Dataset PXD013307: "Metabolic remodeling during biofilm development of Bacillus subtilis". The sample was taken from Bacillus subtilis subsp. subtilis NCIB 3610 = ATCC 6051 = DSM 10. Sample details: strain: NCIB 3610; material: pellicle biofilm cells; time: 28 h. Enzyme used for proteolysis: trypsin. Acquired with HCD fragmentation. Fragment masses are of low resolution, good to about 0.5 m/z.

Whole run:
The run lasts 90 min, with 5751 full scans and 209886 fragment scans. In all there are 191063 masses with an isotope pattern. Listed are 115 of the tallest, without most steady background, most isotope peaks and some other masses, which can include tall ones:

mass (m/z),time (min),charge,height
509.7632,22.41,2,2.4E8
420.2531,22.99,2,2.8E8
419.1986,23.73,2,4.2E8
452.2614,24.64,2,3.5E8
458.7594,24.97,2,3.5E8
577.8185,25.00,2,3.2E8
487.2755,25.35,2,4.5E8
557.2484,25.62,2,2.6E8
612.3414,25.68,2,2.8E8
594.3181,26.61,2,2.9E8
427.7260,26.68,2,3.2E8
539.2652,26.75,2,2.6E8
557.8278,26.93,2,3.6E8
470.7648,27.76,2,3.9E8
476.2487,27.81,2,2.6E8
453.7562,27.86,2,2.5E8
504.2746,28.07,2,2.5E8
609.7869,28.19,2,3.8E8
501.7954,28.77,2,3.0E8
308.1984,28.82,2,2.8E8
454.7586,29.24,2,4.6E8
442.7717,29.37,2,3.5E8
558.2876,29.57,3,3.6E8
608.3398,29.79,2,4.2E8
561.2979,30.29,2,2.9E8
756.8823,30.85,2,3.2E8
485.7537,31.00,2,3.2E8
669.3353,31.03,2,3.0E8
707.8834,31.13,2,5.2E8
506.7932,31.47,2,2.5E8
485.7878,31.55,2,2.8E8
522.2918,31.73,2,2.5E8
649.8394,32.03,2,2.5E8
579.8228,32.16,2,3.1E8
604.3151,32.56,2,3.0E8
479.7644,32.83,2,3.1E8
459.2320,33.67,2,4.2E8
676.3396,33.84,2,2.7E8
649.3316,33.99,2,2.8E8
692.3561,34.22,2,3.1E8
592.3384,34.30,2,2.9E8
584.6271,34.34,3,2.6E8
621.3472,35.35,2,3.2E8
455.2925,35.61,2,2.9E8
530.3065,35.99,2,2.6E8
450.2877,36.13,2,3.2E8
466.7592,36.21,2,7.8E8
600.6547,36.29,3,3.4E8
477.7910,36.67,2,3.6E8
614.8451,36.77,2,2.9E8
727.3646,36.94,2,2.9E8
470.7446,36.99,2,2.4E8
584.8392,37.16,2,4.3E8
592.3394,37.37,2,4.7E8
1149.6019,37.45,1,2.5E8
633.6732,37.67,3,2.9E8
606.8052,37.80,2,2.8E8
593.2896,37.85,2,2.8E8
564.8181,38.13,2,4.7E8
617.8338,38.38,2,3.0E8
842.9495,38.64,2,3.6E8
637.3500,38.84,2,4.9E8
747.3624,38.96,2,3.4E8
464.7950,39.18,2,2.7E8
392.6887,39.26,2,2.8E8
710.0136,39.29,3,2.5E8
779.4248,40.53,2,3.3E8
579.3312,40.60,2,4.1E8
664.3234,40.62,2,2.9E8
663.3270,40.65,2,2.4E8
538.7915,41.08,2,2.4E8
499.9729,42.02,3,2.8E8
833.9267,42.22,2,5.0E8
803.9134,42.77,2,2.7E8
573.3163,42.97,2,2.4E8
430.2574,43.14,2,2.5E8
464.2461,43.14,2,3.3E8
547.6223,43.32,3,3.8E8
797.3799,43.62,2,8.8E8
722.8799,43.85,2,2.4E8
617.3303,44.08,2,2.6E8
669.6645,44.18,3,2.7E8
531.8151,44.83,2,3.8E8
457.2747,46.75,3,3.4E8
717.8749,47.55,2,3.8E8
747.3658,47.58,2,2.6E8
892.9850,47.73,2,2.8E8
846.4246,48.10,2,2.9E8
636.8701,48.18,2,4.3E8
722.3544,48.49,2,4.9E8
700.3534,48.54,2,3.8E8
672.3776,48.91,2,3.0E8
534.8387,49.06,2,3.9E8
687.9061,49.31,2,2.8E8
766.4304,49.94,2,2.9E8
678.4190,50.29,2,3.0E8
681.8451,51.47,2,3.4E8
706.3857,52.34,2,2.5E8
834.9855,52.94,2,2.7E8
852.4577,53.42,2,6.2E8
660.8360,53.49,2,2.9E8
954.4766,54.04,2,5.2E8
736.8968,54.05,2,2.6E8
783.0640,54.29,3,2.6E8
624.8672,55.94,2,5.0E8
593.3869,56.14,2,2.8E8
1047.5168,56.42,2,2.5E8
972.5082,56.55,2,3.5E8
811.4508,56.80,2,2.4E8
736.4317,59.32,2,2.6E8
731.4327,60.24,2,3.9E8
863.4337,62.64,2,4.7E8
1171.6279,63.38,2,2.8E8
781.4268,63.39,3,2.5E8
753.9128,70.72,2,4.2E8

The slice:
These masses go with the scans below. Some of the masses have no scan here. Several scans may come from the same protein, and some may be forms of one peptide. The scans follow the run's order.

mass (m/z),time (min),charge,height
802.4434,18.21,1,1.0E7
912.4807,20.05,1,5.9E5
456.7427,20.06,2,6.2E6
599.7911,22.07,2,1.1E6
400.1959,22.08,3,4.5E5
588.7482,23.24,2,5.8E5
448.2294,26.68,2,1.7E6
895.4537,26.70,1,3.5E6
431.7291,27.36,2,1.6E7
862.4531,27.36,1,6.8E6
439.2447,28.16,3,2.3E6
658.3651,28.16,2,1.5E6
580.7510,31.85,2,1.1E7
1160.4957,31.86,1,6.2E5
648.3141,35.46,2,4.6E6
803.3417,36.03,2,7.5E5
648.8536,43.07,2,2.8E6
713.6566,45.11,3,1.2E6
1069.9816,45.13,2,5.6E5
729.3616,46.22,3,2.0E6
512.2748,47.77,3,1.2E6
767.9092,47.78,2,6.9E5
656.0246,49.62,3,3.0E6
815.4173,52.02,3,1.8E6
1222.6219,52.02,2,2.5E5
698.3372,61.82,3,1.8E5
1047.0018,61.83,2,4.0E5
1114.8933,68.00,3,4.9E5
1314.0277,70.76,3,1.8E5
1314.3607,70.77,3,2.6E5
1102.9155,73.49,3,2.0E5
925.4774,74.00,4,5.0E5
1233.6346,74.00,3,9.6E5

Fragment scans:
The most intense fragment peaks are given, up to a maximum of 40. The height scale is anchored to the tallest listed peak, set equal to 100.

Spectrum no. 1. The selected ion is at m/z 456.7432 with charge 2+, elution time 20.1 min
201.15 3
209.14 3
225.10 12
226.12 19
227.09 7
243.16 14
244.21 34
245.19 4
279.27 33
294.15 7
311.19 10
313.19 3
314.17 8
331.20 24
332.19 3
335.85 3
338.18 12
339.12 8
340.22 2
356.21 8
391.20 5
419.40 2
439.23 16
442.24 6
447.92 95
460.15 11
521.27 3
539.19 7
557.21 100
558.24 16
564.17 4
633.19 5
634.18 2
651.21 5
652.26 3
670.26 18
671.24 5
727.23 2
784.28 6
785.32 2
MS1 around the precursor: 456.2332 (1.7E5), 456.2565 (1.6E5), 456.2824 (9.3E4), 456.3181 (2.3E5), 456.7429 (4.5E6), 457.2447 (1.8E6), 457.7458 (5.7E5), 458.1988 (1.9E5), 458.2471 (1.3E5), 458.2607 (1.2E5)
Interpretation: QNLPESPK
P(correct): 99%
From: Purine nucleoside phosphorylase 1 (punA, P46354)
Marked peaks:
| m/z | ion |
|---|---|
| 244.21 | y2 |
| 331.20 | y3 |
| 460.15 | y4 |
| 557.21 | y5 |
| 279.27 | y5^2+ |
| 670.26 | y6 |
| 335.85 | y6^2+ |
| 784.28 | y7 |
| 243.16 | b2 |
| 356.21 | b3 |
| 313.19 | y3-H2O |
| 314.17 | y3-NH3 |
| 442.24 | y4-H2O |
| 539.19 | y5-H2O |
| 225.10 | b2-H2O |
| 338.18 | b3-H2O |
| 564.17 | b5-H2O |
| 651.21 | b6-H2O |
| 226.12 | b2-NH3 or y2-H2O |
| 447.92 | parent-H2O^2+ |
| 558.24 | y5 13C |
| 671.24 | y6 13C |
| 785.32 | y7 13C |

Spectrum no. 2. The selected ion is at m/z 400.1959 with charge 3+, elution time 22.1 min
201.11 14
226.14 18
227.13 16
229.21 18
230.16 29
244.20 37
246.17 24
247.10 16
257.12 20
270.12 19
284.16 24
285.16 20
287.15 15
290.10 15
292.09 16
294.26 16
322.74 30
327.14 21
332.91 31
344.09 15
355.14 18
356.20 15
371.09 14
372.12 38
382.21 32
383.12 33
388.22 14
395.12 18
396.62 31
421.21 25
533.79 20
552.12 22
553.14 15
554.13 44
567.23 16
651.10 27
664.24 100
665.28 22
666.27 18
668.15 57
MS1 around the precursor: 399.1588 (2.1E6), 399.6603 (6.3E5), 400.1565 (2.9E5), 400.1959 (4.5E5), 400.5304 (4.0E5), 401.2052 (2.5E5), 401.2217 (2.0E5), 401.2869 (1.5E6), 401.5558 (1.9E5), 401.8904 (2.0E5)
Interpretation: DQYKPGDTFK
P(correct): 99%
From: Probable tRNA sulfurtransferase (thiI, O34595)
Marked peaks:
| m/z | ion |
|---|---|
| 294.26 | y2 |
| 395.12 | y3 |
| 567.23 | y5 |
| 284.16 | y5^2+ |
| 664.24 | y6 |
| 332.91 | y6^2+ |
| 396.62 | y7^2+ |
| 244.20 | b2 |
| 665.28 | y6 13C |

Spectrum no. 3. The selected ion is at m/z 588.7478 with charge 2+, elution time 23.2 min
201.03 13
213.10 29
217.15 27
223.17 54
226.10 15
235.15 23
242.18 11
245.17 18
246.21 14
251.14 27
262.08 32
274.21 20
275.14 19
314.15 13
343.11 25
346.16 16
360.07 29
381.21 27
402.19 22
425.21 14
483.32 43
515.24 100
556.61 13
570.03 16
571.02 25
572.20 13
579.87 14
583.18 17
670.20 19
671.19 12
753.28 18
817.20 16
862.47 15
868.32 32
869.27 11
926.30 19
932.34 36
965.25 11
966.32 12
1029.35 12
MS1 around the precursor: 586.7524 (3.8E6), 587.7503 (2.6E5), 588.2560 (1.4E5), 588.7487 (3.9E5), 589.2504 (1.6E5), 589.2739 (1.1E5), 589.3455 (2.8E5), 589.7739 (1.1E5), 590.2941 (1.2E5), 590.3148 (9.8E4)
Interpretation: FPDM(ox)SSAYDK
P(correct): 99%
From: Purine nucleoside phosphorylase 1 (punA, P46354)
Marked peaks:
| m/z | ion |
|---|---|
| 262.08 | y2 |
| 425.21 | y3 |
| 583.18 | y5 |
| 670.20 | y6 |
| 817.20 | y7 |
| 932.34 | y8 |
| 1029.35 | y9 |
| 515.24 | y9^2+ |
| 245.17 | b2 |
| 360.07 | b3 |
| 217.15 | a2 |
| 579.87 | parent-H2O^2+ |

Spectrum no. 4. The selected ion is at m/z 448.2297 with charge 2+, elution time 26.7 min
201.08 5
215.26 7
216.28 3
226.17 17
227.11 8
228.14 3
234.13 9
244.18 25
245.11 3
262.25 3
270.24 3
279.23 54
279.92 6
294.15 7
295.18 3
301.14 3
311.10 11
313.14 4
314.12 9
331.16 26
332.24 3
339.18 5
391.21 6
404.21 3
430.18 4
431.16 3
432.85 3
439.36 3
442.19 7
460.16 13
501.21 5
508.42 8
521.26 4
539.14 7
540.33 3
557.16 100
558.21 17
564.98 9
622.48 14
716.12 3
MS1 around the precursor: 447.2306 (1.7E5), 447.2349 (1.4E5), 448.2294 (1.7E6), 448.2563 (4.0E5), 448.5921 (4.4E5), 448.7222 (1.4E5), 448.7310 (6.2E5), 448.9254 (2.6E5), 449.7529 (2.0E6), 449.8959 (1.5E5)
Relative to scan 1, the neutral mass is about 17.03 Da lighter. Recurring here: scan 1's y2, y3, y4, y5 and y5^2+. Moved by the same mass: scan 1's b3 to 339.18.
Interpretation: (pyro)-QNLPESPK
P(correct): 99%
From: Purine nucleoside phosphorylase 1 (punA, P46354)
Marked peaks:
| m/z | ion |
|---|---|
| 244.18 | y2 |
| 331.16 | y3 |
| 460.16 | y4 |
| 557.16 | y5 |
| 279.23 | y5^2+ |
| 339.18 | b3 |
| 313.14 | y3-H2O |
| 314.12 | y3-NH3 |
| 442.19 | y4-H2O |
| 311.10 | a3 |
| 226.17 | b2 or y2-H2O |
| 558.21 | y5 13C |

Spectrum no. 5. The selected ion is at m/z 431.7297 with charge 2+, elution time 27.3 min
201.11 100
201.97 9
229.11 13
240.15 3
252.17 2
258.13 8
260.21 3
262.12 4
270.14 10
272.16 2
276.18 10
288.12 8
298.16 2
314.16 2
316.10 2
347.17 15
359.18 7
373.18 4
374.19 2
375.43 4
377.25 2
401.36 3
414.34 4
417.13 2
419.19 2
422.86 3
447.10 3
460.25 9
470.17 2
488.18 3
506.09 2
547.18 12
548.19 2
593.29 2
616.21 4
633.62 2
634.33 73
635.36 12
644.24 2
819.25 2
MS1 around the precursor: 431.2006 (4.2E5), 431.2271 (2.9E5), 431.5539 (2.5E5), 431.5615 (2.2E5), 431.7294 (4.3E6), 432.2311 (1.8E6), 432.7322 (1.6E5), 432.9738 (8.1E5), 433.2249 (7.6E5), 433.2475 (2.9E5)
Interpretation: DLSSLAEK
P(correct): 99%
From: Purine nucleoside phosphorylase 1 (punA, P46354)
Marked peaks:
| m/z | ion |
|---|---|
| 276.18 | y2 |
| 347.17 | y3 |
| 460.25 | y4 |
| 547.18 | y5 |
| 634.33 | y6 |
| 229.11 | b2 |
| 316.10 | b3 |
| 258.13 | y2-H2O |
| 298.16 | b3-H2O |
| 201.11 | a2 |
| 288.12 | a3 |
| 422.86 | parent-H2O^2+ |
| 548.19 | y5 13C |
| 635.36 | y6 13C |

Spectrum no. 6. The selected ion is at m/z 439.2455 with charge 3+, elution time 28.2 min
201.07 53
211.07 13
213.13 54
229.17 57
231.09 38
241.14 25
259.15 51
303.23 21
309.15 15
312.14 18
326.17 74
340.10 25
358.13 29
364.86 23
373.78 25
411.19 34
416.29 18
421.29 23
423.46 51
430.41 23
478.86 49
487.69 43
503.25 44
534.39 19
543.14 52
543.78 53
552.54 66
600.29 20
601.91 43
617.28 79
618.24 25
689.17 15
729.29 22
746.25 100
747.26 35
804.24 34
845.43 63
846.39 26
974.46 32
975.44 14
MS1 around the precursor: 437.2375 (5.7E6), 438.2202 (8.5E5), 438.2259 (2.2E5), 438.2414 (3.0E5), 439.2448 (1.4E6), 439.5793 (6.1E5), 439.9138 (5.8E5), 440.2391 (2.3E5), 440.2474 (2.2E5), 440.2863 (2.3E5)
Interpretation: IVEEVENSLKR
P(correct): 99%
From: Aldo-keto reductase YhdN (yhdN, P80874)
Marked peaks:
| m/z | ion |
|---|---|
| 303.23 | y2 |
| 416.29 | y3 |
| 503.25 | y4 |
| 617.28 | y5 |
| 309.15 | y5^2+ |
| 746.25 | y6 |
| 373.78 | y6^2+ |
| 845.43 | y7 |
| 423.46 | y7^2+ |
| 974.46 | y8 |
| 487.69 | y8^2+ |
| 552.54 | y9^2+ |
| 601.91 | y10^2+ |
| 213.13 | b2 |
| 600.29 | y5-NH3 |
| 729.29 | y6-NH3 |
| 364.86 | y6-H2O^2+ |
| 618.24 | y5 13C |
| 747.26 | y6 13C |
| 846.39 | y7 13C |
| 975.44 | y8 13C |

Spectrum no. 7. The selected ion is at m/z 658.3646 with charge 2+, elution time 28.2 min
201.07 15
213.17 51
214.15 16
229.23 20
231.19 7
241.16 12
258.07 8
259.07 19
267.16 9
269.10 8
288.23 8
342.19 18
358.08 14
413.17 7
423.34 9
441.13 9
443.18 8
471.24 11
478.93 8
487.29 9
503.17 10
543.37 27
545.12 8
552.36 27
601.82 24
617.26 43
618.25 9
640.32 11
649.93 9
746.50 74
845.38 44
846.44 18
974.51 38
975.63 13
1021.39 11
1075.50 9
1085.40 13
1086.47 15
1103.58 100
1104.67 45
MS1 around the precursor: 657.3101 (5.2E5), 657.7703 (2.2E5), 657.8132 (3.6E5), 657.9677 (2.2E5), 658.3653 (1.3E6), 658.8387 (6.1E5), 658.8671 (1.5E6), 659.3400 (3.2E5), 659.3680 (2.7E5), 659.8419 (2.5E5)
Same neutral mass as scan 6, in a different charge state and at about the same time. Recurring here: scan 6's b2, y5, y6, y7, y7^2+, y8 and y10^2+.
Interpretation: IVEEVENSLKR
P(correct): 99%
From: Aldo-keto reductase YhdN (yhdN, P80874)
Marked peaks:
| m/z | ion |
|---|---|
| 617.26 | y5 |
| 746.50 | y6 |
| 845.38 | y7 |
| 423.34 | y7^2+ |
| 974.51 | y8 |
| 1103.58 | y9 |
| 601.82 | y10^2+ |
| 213.17 | b2 |
| 342.19 | b3 |
| 471.24 | b4 |
| 478.93 | y8-H2O^2+ |
| 1086.47 | y9-NH3 |
| 543.37 | y9-H2O^2+ |
| 443.18 | a4 |
| 552.36 | y9^2+ or b5-H2O |
| 618.25 | y5 13C |
| 846.44 | y7 13C |
| 975.63 | y8 13C |
| 1104.67 | y9 13C |

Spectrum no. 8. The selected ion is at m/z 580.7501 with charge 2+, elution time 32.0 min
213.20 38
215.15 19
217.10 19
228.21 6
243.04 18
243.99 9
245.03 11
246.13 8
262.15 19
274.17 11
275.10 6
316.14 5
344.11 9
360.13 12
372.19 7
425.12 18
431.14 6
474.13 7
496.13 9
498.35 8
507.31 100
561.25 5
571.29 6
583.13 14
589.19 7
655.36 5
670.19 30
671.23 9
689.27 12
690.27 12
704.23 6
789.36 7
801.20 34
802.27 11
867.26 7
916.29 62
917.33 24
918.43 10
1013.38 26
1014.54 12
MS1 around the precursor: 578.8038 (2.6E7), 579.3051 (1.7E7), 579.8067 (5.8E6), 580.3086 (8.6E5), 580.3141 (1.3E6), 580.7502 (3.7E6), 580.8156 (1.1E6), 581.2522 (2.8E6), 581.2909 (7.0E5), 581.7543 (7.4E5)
Compared with scan 3, the neutral mass is about 16.00 Da lighter. Shared peaks include scan 3's b2, b3, y2, y3, y5 and y6. Moved by the same mass, divided by the ion's charge: that scan's y7 to 801.20, y8 to 916.29, y9 to 1013.38, y9^2+ to 507.31.
Interpretation: FPDMSSAYDK
P(correct): 99%
From: Purine nucleoside phosphorylase 1 (punA, P46354)
Marked peaks:
| m/z | ion |
|---|---|
| 262.15 | y2 |
| 425.12 | y3 |
| 496.13 | y4 |
| 583.13 | y5 |
| 670.19 | y6 |
| 801.20 | y7 |
| 916.29 | y8 |
| 1013.38 | y9 |
| 507.31 | y9^2+ |
| 245.03 | b2 |
| 360.13 | b3 |
| 498.35 | y9-H2O^2+ |
| 474.13 | b4-NH3 |
| 217.10 | a2 |
| 671.23 | y6 13C |
| 802.27 | y7 13C |
| 917.33 | y8 13C |
| 1014.54 | y9 13C |

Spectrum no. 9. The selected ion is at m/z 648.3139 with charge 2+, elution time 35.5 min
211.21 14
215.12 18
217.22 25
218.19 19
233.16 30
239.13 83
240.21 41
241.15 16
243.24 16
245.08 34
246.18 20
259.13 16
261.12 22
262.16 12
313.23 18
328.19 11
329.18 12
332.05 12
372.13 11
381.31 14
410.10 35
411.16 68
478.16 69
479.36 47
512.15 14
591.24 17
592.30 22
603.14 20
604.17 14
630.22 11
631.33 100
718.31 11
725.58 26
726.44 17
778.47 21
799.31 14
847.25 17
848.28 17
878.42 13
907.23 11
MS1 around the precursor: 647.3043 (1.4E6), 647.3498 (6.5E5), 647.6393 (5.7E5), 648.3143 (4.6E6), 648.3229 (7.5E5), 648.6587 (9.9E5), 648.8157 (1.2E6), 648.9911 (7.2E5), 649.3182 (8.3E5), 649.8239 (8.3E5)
Interpretation: EMEESVLPYAK
P(correct): 90%
From: Aldo-keto reductase YhdN (yhdN, P80874)
Marked peaks:
| m/z | ion |
|---|---|
| 381.31 | y3 |
| 478.16 | y4 |
| 591.24 | y5 |
| 261.12 | b2 |
| 372.13 | b3-H2O |
| 233.16 | a2 |

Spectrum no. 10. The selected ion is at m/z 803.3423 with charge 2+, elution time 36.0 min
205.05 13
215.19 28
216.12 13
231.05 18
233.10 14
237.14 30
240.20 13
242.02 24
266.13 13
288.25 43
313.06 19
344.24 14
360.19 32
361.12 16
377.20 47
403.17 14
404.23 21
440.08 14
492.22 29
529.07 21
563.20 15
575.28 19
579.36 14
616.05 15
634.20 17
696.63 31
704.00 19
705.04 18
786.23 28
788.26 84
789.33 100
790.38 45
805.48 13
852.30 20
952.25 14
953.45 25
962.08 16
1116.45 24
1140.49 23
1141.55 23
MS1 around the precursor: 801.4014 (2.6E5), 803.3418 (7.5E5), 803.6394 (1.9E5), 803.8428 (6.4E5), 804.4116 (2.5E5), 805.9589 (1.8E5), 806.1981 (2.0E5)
Interpretation: MTEEYTFEGDDLR
P(correct): 90%
From: Aldo-keto reductase YhdN (yhdN, P80874)
Marked peaks:
| m/z | ion |
|---|---|
| 288.25 | y2 |
| 403.17 | y3 |
| 575.28 | y5 |
| 952.25 | y8 |
| 233.10 | b2 |
| 215.19 | b2-H2O |
| 344.24 | b3-H2O |
| 205.05 | a2 |

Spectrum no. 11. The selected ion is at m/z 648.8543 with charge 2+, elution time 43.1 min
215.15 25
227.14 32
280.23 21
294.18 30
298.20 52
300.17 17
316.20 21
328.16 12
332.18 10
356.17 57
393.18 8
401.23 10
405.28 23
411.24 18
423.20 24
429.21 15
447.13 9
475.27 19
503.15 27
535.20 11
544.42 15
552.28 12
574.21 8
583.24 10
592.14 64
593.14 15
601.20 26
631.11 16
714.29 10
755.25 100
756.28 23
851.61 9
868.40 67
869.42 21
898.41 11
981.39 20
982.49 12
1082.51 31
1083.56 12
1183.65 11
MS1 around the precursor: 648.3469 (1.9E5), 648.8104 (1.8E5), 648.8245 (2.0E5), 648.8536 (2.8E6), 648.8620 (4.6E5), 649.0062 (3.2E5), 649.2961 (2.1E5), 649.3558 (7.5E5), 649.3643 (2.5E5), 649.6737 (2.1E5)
Interpretation: ITTLLYGSLC(cam)R
P(correct): 99%
From: Aldo-keto reductase YhdN (yhdN, P80874)
Marked peaks:
| m/z | ion |
|---|---|
| 535.20 | y4 |
| 592.14 | y5 |
| 755.25 | y6 |
| 868.40 | y7 |
| 981.39 | y8 |
| 1082.51 | y9 |
| 1183.65 | y10 |
| 215.15 | b2 |
| 316.20 | b3 |
| 429.21 | b4 |
| 574.21 | y5-H2O |
| 298.20 | b3-H2O |
| 411.24 | b4-H2O |
| 401.23 | a4 |
| 593.14 | y5 13C |
| 756.28 | y6 13C |
| 869.42 | y7 13C |
| 982.49 | y8 13C |
| 1083.56 | y9 13C |

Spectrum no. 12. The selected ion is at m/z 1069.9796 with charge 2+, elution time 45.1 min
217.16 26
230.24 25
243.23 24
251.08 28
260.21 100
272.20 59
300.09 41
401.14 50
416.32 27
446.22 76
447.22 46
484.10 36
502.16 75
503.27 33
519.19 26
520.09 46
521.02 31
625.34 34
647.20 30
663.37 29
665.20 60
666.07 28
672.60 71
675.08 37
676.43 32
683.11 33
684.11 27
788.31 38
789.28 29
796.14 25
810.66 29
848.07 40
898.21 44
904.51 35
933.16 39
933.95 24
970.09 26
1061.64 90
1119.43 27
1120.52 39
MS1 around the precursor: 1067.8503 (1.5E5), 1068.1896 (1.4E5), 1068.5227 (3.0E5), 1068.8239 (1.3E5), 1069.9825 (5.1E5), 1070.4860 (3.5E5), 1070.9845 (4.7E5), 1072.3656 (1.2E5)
Interpretation: DSSETYLHSTDDLNDWIK
P(correct): 99%
From: Uncharacterized protein YxzC (yxzC, O32286)
Marked peaks:
| m/z | ion |
|---|---|
| 260.21 | y2 |
| 446.22 | y3 |
| 788.31 | y6 |
| 1119.43 | y9 |
| 810.66 | y13^2+ |
| 520.09 | b5 |
| 683.11 | b6 |
| 796.14 | b7 |
| 933.16 | b8 |
| 663.37 | y11-H2O^2+ |
| 665.20 | b6-H2O |
| 666.07 | b6-H2O 13C |

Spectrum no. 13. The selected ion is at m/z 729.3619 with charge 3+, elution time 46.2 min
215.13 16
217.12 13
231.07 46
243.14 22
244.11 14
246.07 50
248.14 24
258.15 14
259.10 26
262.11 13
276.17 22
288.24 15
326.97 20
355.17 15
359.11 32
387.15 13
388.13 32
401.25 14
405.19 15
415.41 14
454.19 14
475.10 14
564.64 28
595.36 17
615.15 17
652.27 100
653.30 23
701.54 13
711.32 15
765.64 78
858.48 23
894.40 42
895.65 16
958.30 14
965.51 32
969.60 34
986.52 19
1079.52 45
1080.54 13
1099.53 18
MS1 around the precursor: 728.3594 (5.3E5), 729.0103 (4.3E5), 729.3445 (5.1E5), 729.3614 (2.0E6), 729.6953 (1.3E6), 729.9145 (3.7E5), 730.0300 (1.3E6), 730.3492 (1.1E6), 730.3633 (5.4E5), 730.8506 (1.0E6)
Interpretation: QFELDTNQMNAEIGGHILR
P(correct): 99%
From: Probable tRNA sulfurtransferase (thiI, O34595)
Marked peaks:
| m/z | ion |
|---|---|
| 288.24 | y2 |
| 401.25 | y3 |
| 595.36 | y5 |
| 652.27 | y6 |
| 326.97 | y6^2+ |
| 765.64 | y7 |
| 894.40 | y8 |
| 965.51 | y9 |
| 1079.52 | y10 |
| 276.17 | b2 |
| 405.19 | b3 |
| 711.32 | b12^2+ |
| 258.15 | b2-H2O |
| 259.10 | b2-NH3 |
| 387.15 | b3-H2O |
| 388.13 | b3-NH3 |
| 615.15 | b5-H2O |
| 958.30 | b8-H2O |
| 248.14 | a2 |
| 653.30 | y6 13C |
| 1080.54 | y10 13C |

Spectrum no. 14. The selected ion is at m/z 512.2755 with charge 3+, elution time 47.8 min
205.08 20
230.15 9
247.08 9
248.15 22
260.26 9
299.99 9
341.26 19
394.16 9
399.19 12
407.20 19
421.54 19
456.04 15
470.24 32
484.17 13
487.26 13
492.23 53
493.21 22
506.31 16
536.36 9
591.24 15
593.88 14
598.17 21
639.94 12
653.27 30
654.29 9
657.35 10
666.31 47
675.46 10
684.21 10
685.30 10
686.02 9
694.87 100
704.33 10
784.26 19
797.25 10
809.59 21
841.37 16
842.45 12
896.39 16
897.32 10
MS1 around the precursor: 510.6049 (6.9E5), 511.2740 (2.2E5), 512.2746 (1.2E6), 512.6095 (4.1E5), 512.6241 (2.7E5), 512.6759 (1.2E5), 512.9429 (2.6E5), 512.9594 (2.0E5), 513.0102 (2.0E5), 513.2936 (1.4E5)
Interpretation: FGGSMTLHIVPFTK
P(correct): 99%
From: Probable tRNA sulfurtransferase (thiI, O34595)
Marked peaks:
| m/z | ion |
|---|---|
| 248.15 | y2 |
| 492.23 | y4 |
| 591.24 | y5 |
| 704.33 | y6 |
| 841.37 | y7 |
| 421.54 | y7^2+ |
| 593.88 | y10^2+ |
| 666.31 | y12^2+ |
| 205.08 | b2 |
| 230.15 | y2-H2O |
| 407.20 | b8-H2O^2+ |
| 694.87 | b13^2+ or y13^2+ |
| 506.31 | parent-H2O^3+ |
| 493.21 | y4 13C |

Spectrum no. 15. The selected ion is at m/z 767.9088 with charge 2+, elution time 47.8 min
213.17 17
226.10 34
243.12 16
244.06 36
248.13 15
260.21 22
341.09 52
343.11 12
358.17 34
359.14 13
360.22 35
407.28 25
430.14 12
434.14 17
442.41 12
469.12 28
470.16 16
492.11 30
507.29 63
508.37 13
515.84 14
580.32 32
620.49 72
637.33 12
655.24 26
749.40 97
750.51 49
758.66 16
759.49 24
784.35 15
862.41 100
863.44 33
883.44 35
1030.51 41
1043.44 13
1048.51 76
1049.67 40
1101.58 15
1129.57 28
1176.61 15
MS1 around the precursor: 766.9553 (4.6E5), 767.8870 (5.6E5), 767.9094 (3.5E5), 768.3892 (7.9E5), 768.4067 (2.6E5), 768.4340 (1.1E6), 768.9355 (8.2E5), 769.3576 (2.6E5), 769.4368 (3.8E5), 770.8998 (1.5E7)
Interpretation: FGGSMTLHIVPFTK
P(correct): 50%
Close rivals: something unlisted, probability 50%
From: Probable tRNA sulfurtransferase (thiI, O34595), if the peptide is right
Marked peaks:
| m/z | ion |
|---|---|
| 248.13 | y2 |
| 492.11 | y4 |
| 637.33 | y11^2+ |
| 1043.44 | b10 |
| 244.06 | b3-H2O |
| 758.66 | parent-H2O^2+ |

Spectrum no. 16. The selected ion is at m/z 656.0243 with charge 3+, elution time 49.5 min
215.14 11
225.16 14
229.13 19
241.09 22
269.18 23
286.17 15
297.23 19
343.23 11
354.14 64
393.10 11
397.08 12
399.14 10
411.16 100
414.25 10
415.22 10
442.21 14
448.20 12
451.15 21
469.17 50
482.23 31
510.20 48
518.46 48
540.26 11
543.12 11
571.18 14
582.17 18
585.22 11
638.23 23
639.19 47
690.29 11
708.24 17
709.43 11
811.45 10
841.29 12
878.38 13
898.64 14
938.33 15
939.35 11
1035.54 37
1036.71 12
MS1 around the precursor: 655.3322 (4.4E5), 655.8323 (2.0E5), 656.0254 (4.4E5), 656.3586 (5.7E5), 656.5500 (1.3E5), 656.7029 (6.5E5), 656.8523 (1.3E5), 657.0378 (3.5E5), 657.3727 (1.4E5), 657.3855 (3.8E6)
Interpretation: AVAPLHTIQPPYNLFER
P(correct): 90%
From: Aldo-keto reductase YhdN (yhdN, P80874)
Marked peaks:
| m/z | ion |
|---|---|
| 451.15 | y3 |
| 841.29 | y6 |
| 938.33 | y7 |
| 1035.54 | y8 |
| 518.46 | y8^2+ |
| 582.17 | y9^2+ |
| 639.19 | y10^2+ |
| 898.64 | y15^2+ |
| 690.29 | b7 |
| 571.18 | b6-H2O |
| 286.17 | y2-H2O or b6-H2O^2+ |
| 939.35 | y7 13C |
| 1036.71 | y8 13C |

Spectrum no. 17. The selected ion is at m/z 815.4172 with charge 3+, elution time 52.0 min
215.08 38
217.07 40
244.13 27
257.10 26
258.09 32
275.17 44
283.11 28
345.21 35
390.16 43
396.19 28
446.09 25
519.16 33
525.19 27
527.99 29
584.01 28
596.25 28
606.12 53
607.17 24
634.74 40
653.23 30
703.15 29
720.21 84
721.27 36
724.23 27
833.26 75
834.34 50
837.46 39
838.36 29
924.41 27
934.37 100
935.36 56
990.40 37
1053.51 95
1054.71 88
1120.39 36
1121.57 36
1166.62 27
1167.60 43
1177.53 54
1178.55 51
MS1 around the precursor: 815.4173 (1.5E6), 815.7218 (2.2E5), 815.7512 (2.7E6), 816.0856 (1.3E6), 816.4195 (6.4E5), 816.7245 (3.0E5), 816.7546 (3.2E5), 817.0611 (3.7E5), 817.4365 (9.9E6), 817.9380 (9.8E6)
Interpretation: KPGQLEALSEITGWTLNSEDQK
P(correct): 99%
From: Aldo-keto reductase YhdN (yhdN, P80874)
Marked peaks:
| m/z | ion |
|---|---|
| 275.17 | y2 |
| 390.16 | y3 |
| 519.16 | y4 |
| 606.12 | y5 |
| 720.21 | y6 |
| 833.26 | y7 |
| 934.37 | y8 |
| 1120.39 | y9 |
| 1177.53 | y10 |
| 283.11 | b3 |
| 653.23 | b6 |
| 724.23 | b7 |
| 837.46 | b8 |
| 924.41 | b9 |
| 1053.51 | b10 |
| 1166.62 | b11 |
| 584.01 | b11^2+ |
| 634.74 | b12^2+ |
| 257.10 | y2-H2O |
| 703.15 | y6-NH3 |
| 607.17 | y5 13C |
| 721.27 | y6 13C |
| 834.34 | y7 13C |
| 935.36 | y8 13C |
| 1178.55 | y10 13C |

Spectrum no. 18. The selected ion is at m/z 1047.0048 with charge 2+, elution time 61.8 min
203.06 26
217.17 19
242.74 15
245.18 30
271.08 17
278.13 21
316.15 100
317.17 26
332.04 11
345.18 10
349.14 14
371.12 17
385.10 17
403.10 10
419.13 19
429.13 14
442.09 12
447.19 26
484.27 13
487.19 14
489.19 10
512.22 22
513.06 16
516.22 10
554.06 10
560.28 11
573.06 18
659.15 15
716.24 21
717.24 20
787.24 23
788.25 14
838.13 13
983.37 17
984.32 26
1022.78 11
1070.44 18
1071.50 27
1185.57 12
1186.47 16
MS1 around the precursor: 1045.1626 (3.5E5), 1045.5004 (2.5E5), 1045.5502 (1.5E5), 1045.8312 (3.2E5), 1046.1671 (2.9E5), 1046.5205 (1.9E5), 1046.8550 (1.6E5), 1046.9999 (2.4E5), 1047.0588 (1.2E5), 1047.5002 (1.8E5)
Interpretation: AMLMLSGGFDSPVAGFYAMK
P(correct): 99%
From: Probable tRNA sulfurtransferase (thiI, O34595)
Marked peaks:
| m/z | ion |
|---|---|
| 278.13 | y2 |
| 349.14 | y3 |
| 512.22 | y4 |
| 659.15 | y5 |
| 716.24 | y6 |
| 787.24 | y7 |
| 983.37 | y9 |
| 1070.44 | y10 |
| 1185.57 | y11 |
| 203.06 | b2 |
| 316.15 | b3 |
| 447.19 | b4 |
| 560.28 | b5 |
| 332.04 | y3-NH3 |
| 429.13 | b4-H2O |
| 419.13 | a4 |
| 788.25 | y7 13C |

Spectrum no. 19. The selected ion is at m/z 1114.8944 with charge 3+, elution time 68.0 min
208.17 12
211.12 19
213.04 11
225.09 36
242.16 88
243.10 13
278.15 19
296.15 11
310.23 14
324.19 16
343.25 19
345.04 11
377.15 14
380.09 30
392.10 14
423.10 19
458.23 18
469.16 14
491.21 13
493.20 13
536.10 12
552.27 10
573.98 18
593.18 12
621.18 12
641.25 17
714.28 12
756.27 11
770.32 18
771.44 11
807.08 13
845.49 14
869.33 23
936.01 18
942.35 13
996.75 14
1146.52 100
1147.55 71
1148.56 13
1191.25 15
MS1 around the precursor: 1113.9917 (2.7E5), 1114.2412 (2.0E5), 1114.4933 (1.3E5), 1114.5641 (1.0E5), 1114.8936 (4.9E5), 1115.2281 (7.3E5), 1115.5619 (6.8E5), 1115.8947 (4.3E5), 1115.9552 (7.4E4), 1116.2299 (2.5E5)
Interpretation: LQTDYIDLYQVHWPDPLVPIEETAEVMK
P(correct): 90%
From: Aldo-keto reductase YhdN (yhdN, P80874)
Marked peaks:
| m/z | ion |
|---|---|
| 278.15 | y2 |
| 377.15 | y3 |
| 1146.52 | y10 |
| 573.98 | y10^2+ |
| 1191.25 | y20^2+ |
| 242.16 | b2 |
| 343.25 | b3 |
| 458.23 | b4 |
| 621.18 | b5 |
| 225.09 | b2-NH3 |

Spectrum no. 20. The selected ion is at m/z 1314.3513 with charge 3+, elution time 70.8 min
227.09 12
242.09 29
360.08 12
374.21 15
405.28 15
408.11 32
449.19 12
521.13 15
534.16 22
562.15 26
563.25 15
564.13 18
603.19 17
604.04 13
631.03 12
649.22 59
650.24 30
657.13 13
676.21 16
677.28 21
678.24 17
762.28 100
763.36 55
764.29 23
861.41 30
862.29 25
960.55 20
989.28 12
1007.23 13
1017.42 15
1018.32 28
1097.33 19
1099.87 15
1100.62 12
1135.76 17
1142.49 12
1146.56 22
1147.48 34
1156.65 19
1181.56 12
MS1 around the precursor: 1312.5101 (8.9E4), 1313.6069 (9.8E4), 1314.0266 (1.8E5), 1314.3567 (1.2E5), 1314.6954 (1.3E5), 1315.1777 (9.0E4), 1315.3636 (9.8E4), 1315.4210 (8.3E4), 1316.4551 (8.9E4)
Interpretation: LKYEDIPEFPVSTVEGHAGQ(deam)LVLGTLEGVSVIAMQGR
P(correct): 35%
Close rivals: something unlisted, probability 65%
From: Purine nucleoside phosphorylase 1 (punA, P46354), if the peptide is right
Marked peaks:
| m/z | ion |
|---|---|
| 360.08 | y3 |
| 562.15 | y5 |
| 861.41 | y8 |
| 960.55 | y9 |
| 1017.42 | y10 |
| 1146.56 | y11 |
| 1097.33 | y22^2+ |
| 242.09 | b2 |
| 405.28 | b3 |
| 534.16 | b4 |
| 649.22 | b5 |
| 762.28 | b6 |
| 1007.23 | b18^2+ |
| 1099.87 | b20^2+ |
| 1156.65 | b21^2+ |
| 1147.48 | b21-H2O^2+ |
| 650.24 | b5 13C |
| 763.36 | b6 13C |

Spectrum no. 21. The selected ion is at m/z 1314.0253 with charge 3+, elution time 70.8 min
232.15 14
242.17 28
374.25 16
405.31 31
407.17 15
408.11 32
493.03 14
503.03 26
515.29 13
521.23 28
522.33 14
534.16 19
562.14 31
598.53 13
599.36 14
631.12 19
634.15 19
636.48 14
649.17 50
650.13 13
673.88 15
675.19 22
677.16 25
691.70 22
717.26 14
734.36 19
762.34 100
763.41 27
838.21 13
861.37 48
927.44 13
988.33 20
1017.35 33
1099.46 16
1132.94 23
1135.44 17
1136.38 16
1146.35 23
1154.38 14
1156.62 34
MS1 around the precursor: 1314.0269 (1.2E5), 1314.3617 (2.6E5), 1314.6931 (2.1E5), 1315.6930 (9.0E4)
Interpretation: LKYEDIPEFPVSTVEGHAGQLVLGTLEGVSVIAMQGR
P(correct): 90%
From: Purine nucleoside phosphorylase 1 (punA, P46354)
Marked peaks:
| m/z | ion |
|---|---|
| 232.15 | y2 |
| 562.14 | y5 |
| 675.19 | y6 |
| 861.37 | y8 |
| 1017.35 | y10 |
| 1146.35 | y11 |
| 242.17 | b2 |
| 405.31 | b3 |
| 534.16 | b4 |
| 649.17 | b5 |
| 762.34 | b6 |
| 988.33 | b8 |
| 1135.44 | b9 |
| 1099.46 | b20^2+ |
| 631.12 | b5-H2O |
| 650.13 | b5 13C |
| 763.41 | b6 13C |

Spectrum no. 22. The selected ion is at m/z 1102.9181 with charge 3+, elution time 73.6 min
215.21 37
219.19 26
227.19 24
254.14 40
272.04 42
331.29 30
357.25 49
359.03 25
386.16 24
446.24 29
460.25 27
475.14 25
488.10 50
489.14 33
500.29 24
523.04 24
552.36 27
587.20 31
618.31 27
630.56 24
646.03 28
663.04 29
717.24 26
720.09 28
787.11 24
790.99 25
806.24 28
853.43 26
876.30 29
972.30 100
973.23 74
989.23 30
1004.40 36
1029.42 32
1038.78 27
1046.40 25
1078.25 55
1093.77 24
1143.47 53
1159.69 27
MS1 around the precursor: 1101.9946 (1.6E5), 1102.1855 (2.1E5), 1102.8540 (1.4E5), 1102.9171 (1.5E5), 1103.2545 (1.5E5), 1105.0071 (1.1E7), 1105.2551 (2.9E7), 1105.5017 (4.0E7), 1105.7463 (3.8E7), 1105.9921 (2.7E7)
Interpretation: no reliable match

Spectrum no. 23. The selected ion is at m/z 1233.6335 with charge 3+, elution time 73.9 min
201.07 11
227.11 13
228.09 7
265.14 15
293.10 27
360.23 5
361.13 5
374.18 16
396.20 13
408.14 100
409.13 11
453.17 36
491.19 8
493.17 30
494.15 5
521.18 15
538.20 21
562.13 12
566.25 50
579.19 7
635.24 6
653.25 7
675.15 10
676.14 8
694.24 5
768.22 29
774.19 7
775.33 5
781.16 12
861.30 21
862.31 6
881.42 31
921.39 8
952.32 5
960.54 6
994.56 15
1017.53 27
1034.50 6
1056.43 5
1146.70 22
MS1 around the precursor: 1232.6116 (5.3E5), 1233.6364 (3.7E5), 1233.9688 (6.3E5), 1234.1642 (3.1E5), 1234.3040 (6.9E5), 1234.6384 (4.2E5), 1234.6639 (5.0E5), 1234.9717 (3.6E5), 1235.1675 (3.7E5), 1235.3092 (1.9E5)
Relative to scan 21, this peptide measures about 241.18 Da lighter. The peaks in common include that scan's y5, y8, y10 and y11. Moved by the same mass: scan 21's b4 to 293.10 (b2 here), b5 to 408.14 (b3 here), b6 to 521.18 (b4 here).
Interpretation: YEDIPEFPVSTVEGHAGQLVLGTLEGVSVIAMQGR
P(correct): 90%
From: Purine nucleoside phosphorylase 1 (punA, P46354)
Marked peaks:
| m/z | ion |
|---|---|
| 360.23 | y3 |
| 491.19 | y4 |
| 562.13 | y5 |
| 861.30 | y8 |
| 960.54 | y9 |
| 1017.53 | y10 |
| 1146.70 | y11 |
| 293.10 | b2 |
| 408.14 | b3 |
| 521.18 | b4 |
| 374.18 | b6^2+ |
| 265.14 | a2 |
| 493.17 | a4 |
| 409.13 | b3 13C |
| 862.31 | y8 13C |

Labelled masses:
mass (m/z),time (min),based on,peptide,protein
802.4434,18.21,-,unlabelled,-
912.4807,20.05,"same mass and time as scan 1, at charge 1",QNLPESPK,punA
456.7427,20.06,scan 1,QNLPESPK,punA
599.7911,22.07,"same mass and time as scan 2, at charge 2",DQYKPGDTFK,thiI
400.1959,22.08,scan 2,DQYKPGDTFK,thiI
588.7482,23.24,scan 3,FPDM(ox)SSAYDK,punA
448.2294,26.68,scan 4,(pyro)-QNLPESPK,punA
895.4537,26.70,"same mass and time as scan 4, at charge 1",(pyro)-QNLPESPK,punA
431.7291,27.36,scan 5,DLSSLAEK,punA
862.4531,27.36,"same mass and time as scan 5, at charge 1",DLSSLAEK,punA
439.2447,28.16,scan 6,IVEEVENSLKR,yhdN
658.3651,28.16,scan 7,IVEEVENSLKR,yhdN
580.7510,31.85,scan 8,FPDMSSAYDK,punA
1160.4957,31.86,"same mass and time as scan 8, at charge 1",FPDMSSAYDK,punA
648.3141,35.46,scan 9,EMEESVLPYAK,yhdN
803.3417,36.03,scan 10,MTEEYTFEGDDLR,yhdN
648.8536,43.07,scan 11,ITTLLYGSLC(cam)R,yhdN
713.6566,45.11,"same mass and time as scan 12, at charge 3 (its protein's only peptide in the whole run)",DSSETYLHSTDDLNDWIK,yxzC (rests on one peptide)
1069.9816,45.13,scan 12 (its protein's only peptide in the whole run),DSSETYLHSTDDLNDWIK,yxzC (rests on one peptide)
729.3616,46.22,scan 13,QFELDTNQMNAEIGGHILR,thiI
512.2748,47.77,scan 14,FGGSMTLHIVPFTK,thiI
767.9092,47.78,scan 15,FGGSMTLHIVPFTK (only a guess),"thiI, if the peptide is right"
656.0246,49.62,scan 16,AVAPLHTIQPPYNLFER,yhdN
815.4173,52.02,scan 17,KPGQLEALSEITGWTLNSEDQK,yhdN
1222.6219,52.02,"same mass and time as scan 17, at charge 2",KPGQLEALSEITGWTLNSEDQK,yhdN
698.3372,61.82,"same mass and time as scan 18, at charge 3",AMLMLSGGFDSPVAGFYAMK,thiI
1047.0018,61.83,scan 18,AMLMLSGGFDSPVAGFYAMK,thiI
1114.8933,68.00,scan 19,LQTDYIDLYQVHWPDPLVPIEETAEVMK,yhdN
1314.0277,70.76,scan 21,LKYEDIPEFPVSTVEGHAGQLVLGTLEGVSVIAMQGR,punA
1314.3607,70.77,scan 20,LKYEDIPEFPVSTVEGHAGQ(deam)LVLGTLEGVSVIAMQGR (only a guess),"punA, if the peptide is right"
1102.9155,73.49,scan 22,unlabelled,-
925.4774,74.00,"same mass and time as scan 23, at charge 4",YEDIPEFPVSTVEGHAGQLVLGTLEGVSVIAMQGR,punA
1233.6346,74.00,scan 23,YEDIPEFPVSTVEGHAGQLVLGTLEGVSVIAMQGR,punA

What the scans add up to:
- Scans 1, 3, 4, 5, 8, 21 and 23: 5 peptides of Purine nucleoside phosphorylase 1 (punA, P46354). These scans cover residues 14-21, 43-79 and 151-168 of its 271 residues. Scan 20 may belong here too.
- Scans 2, 13, 14 and 18: 4 peptides of Probable tRNA sulfurtransferase (thiI, O34595). These scans cover residues 98-107, 116-134, 180-199 and 233-246 of its 401 residues. Scan 15 may belong here too.
- Scans 6, 7, 9, 10, 11, 16, 17 and 19: 7 peptides of Aldo-keto reductase YhdN (yhdN, P80874). These scans cover residues 103-141, 167-194, 198-208, 215-227 and 283-304 of its 331 residues.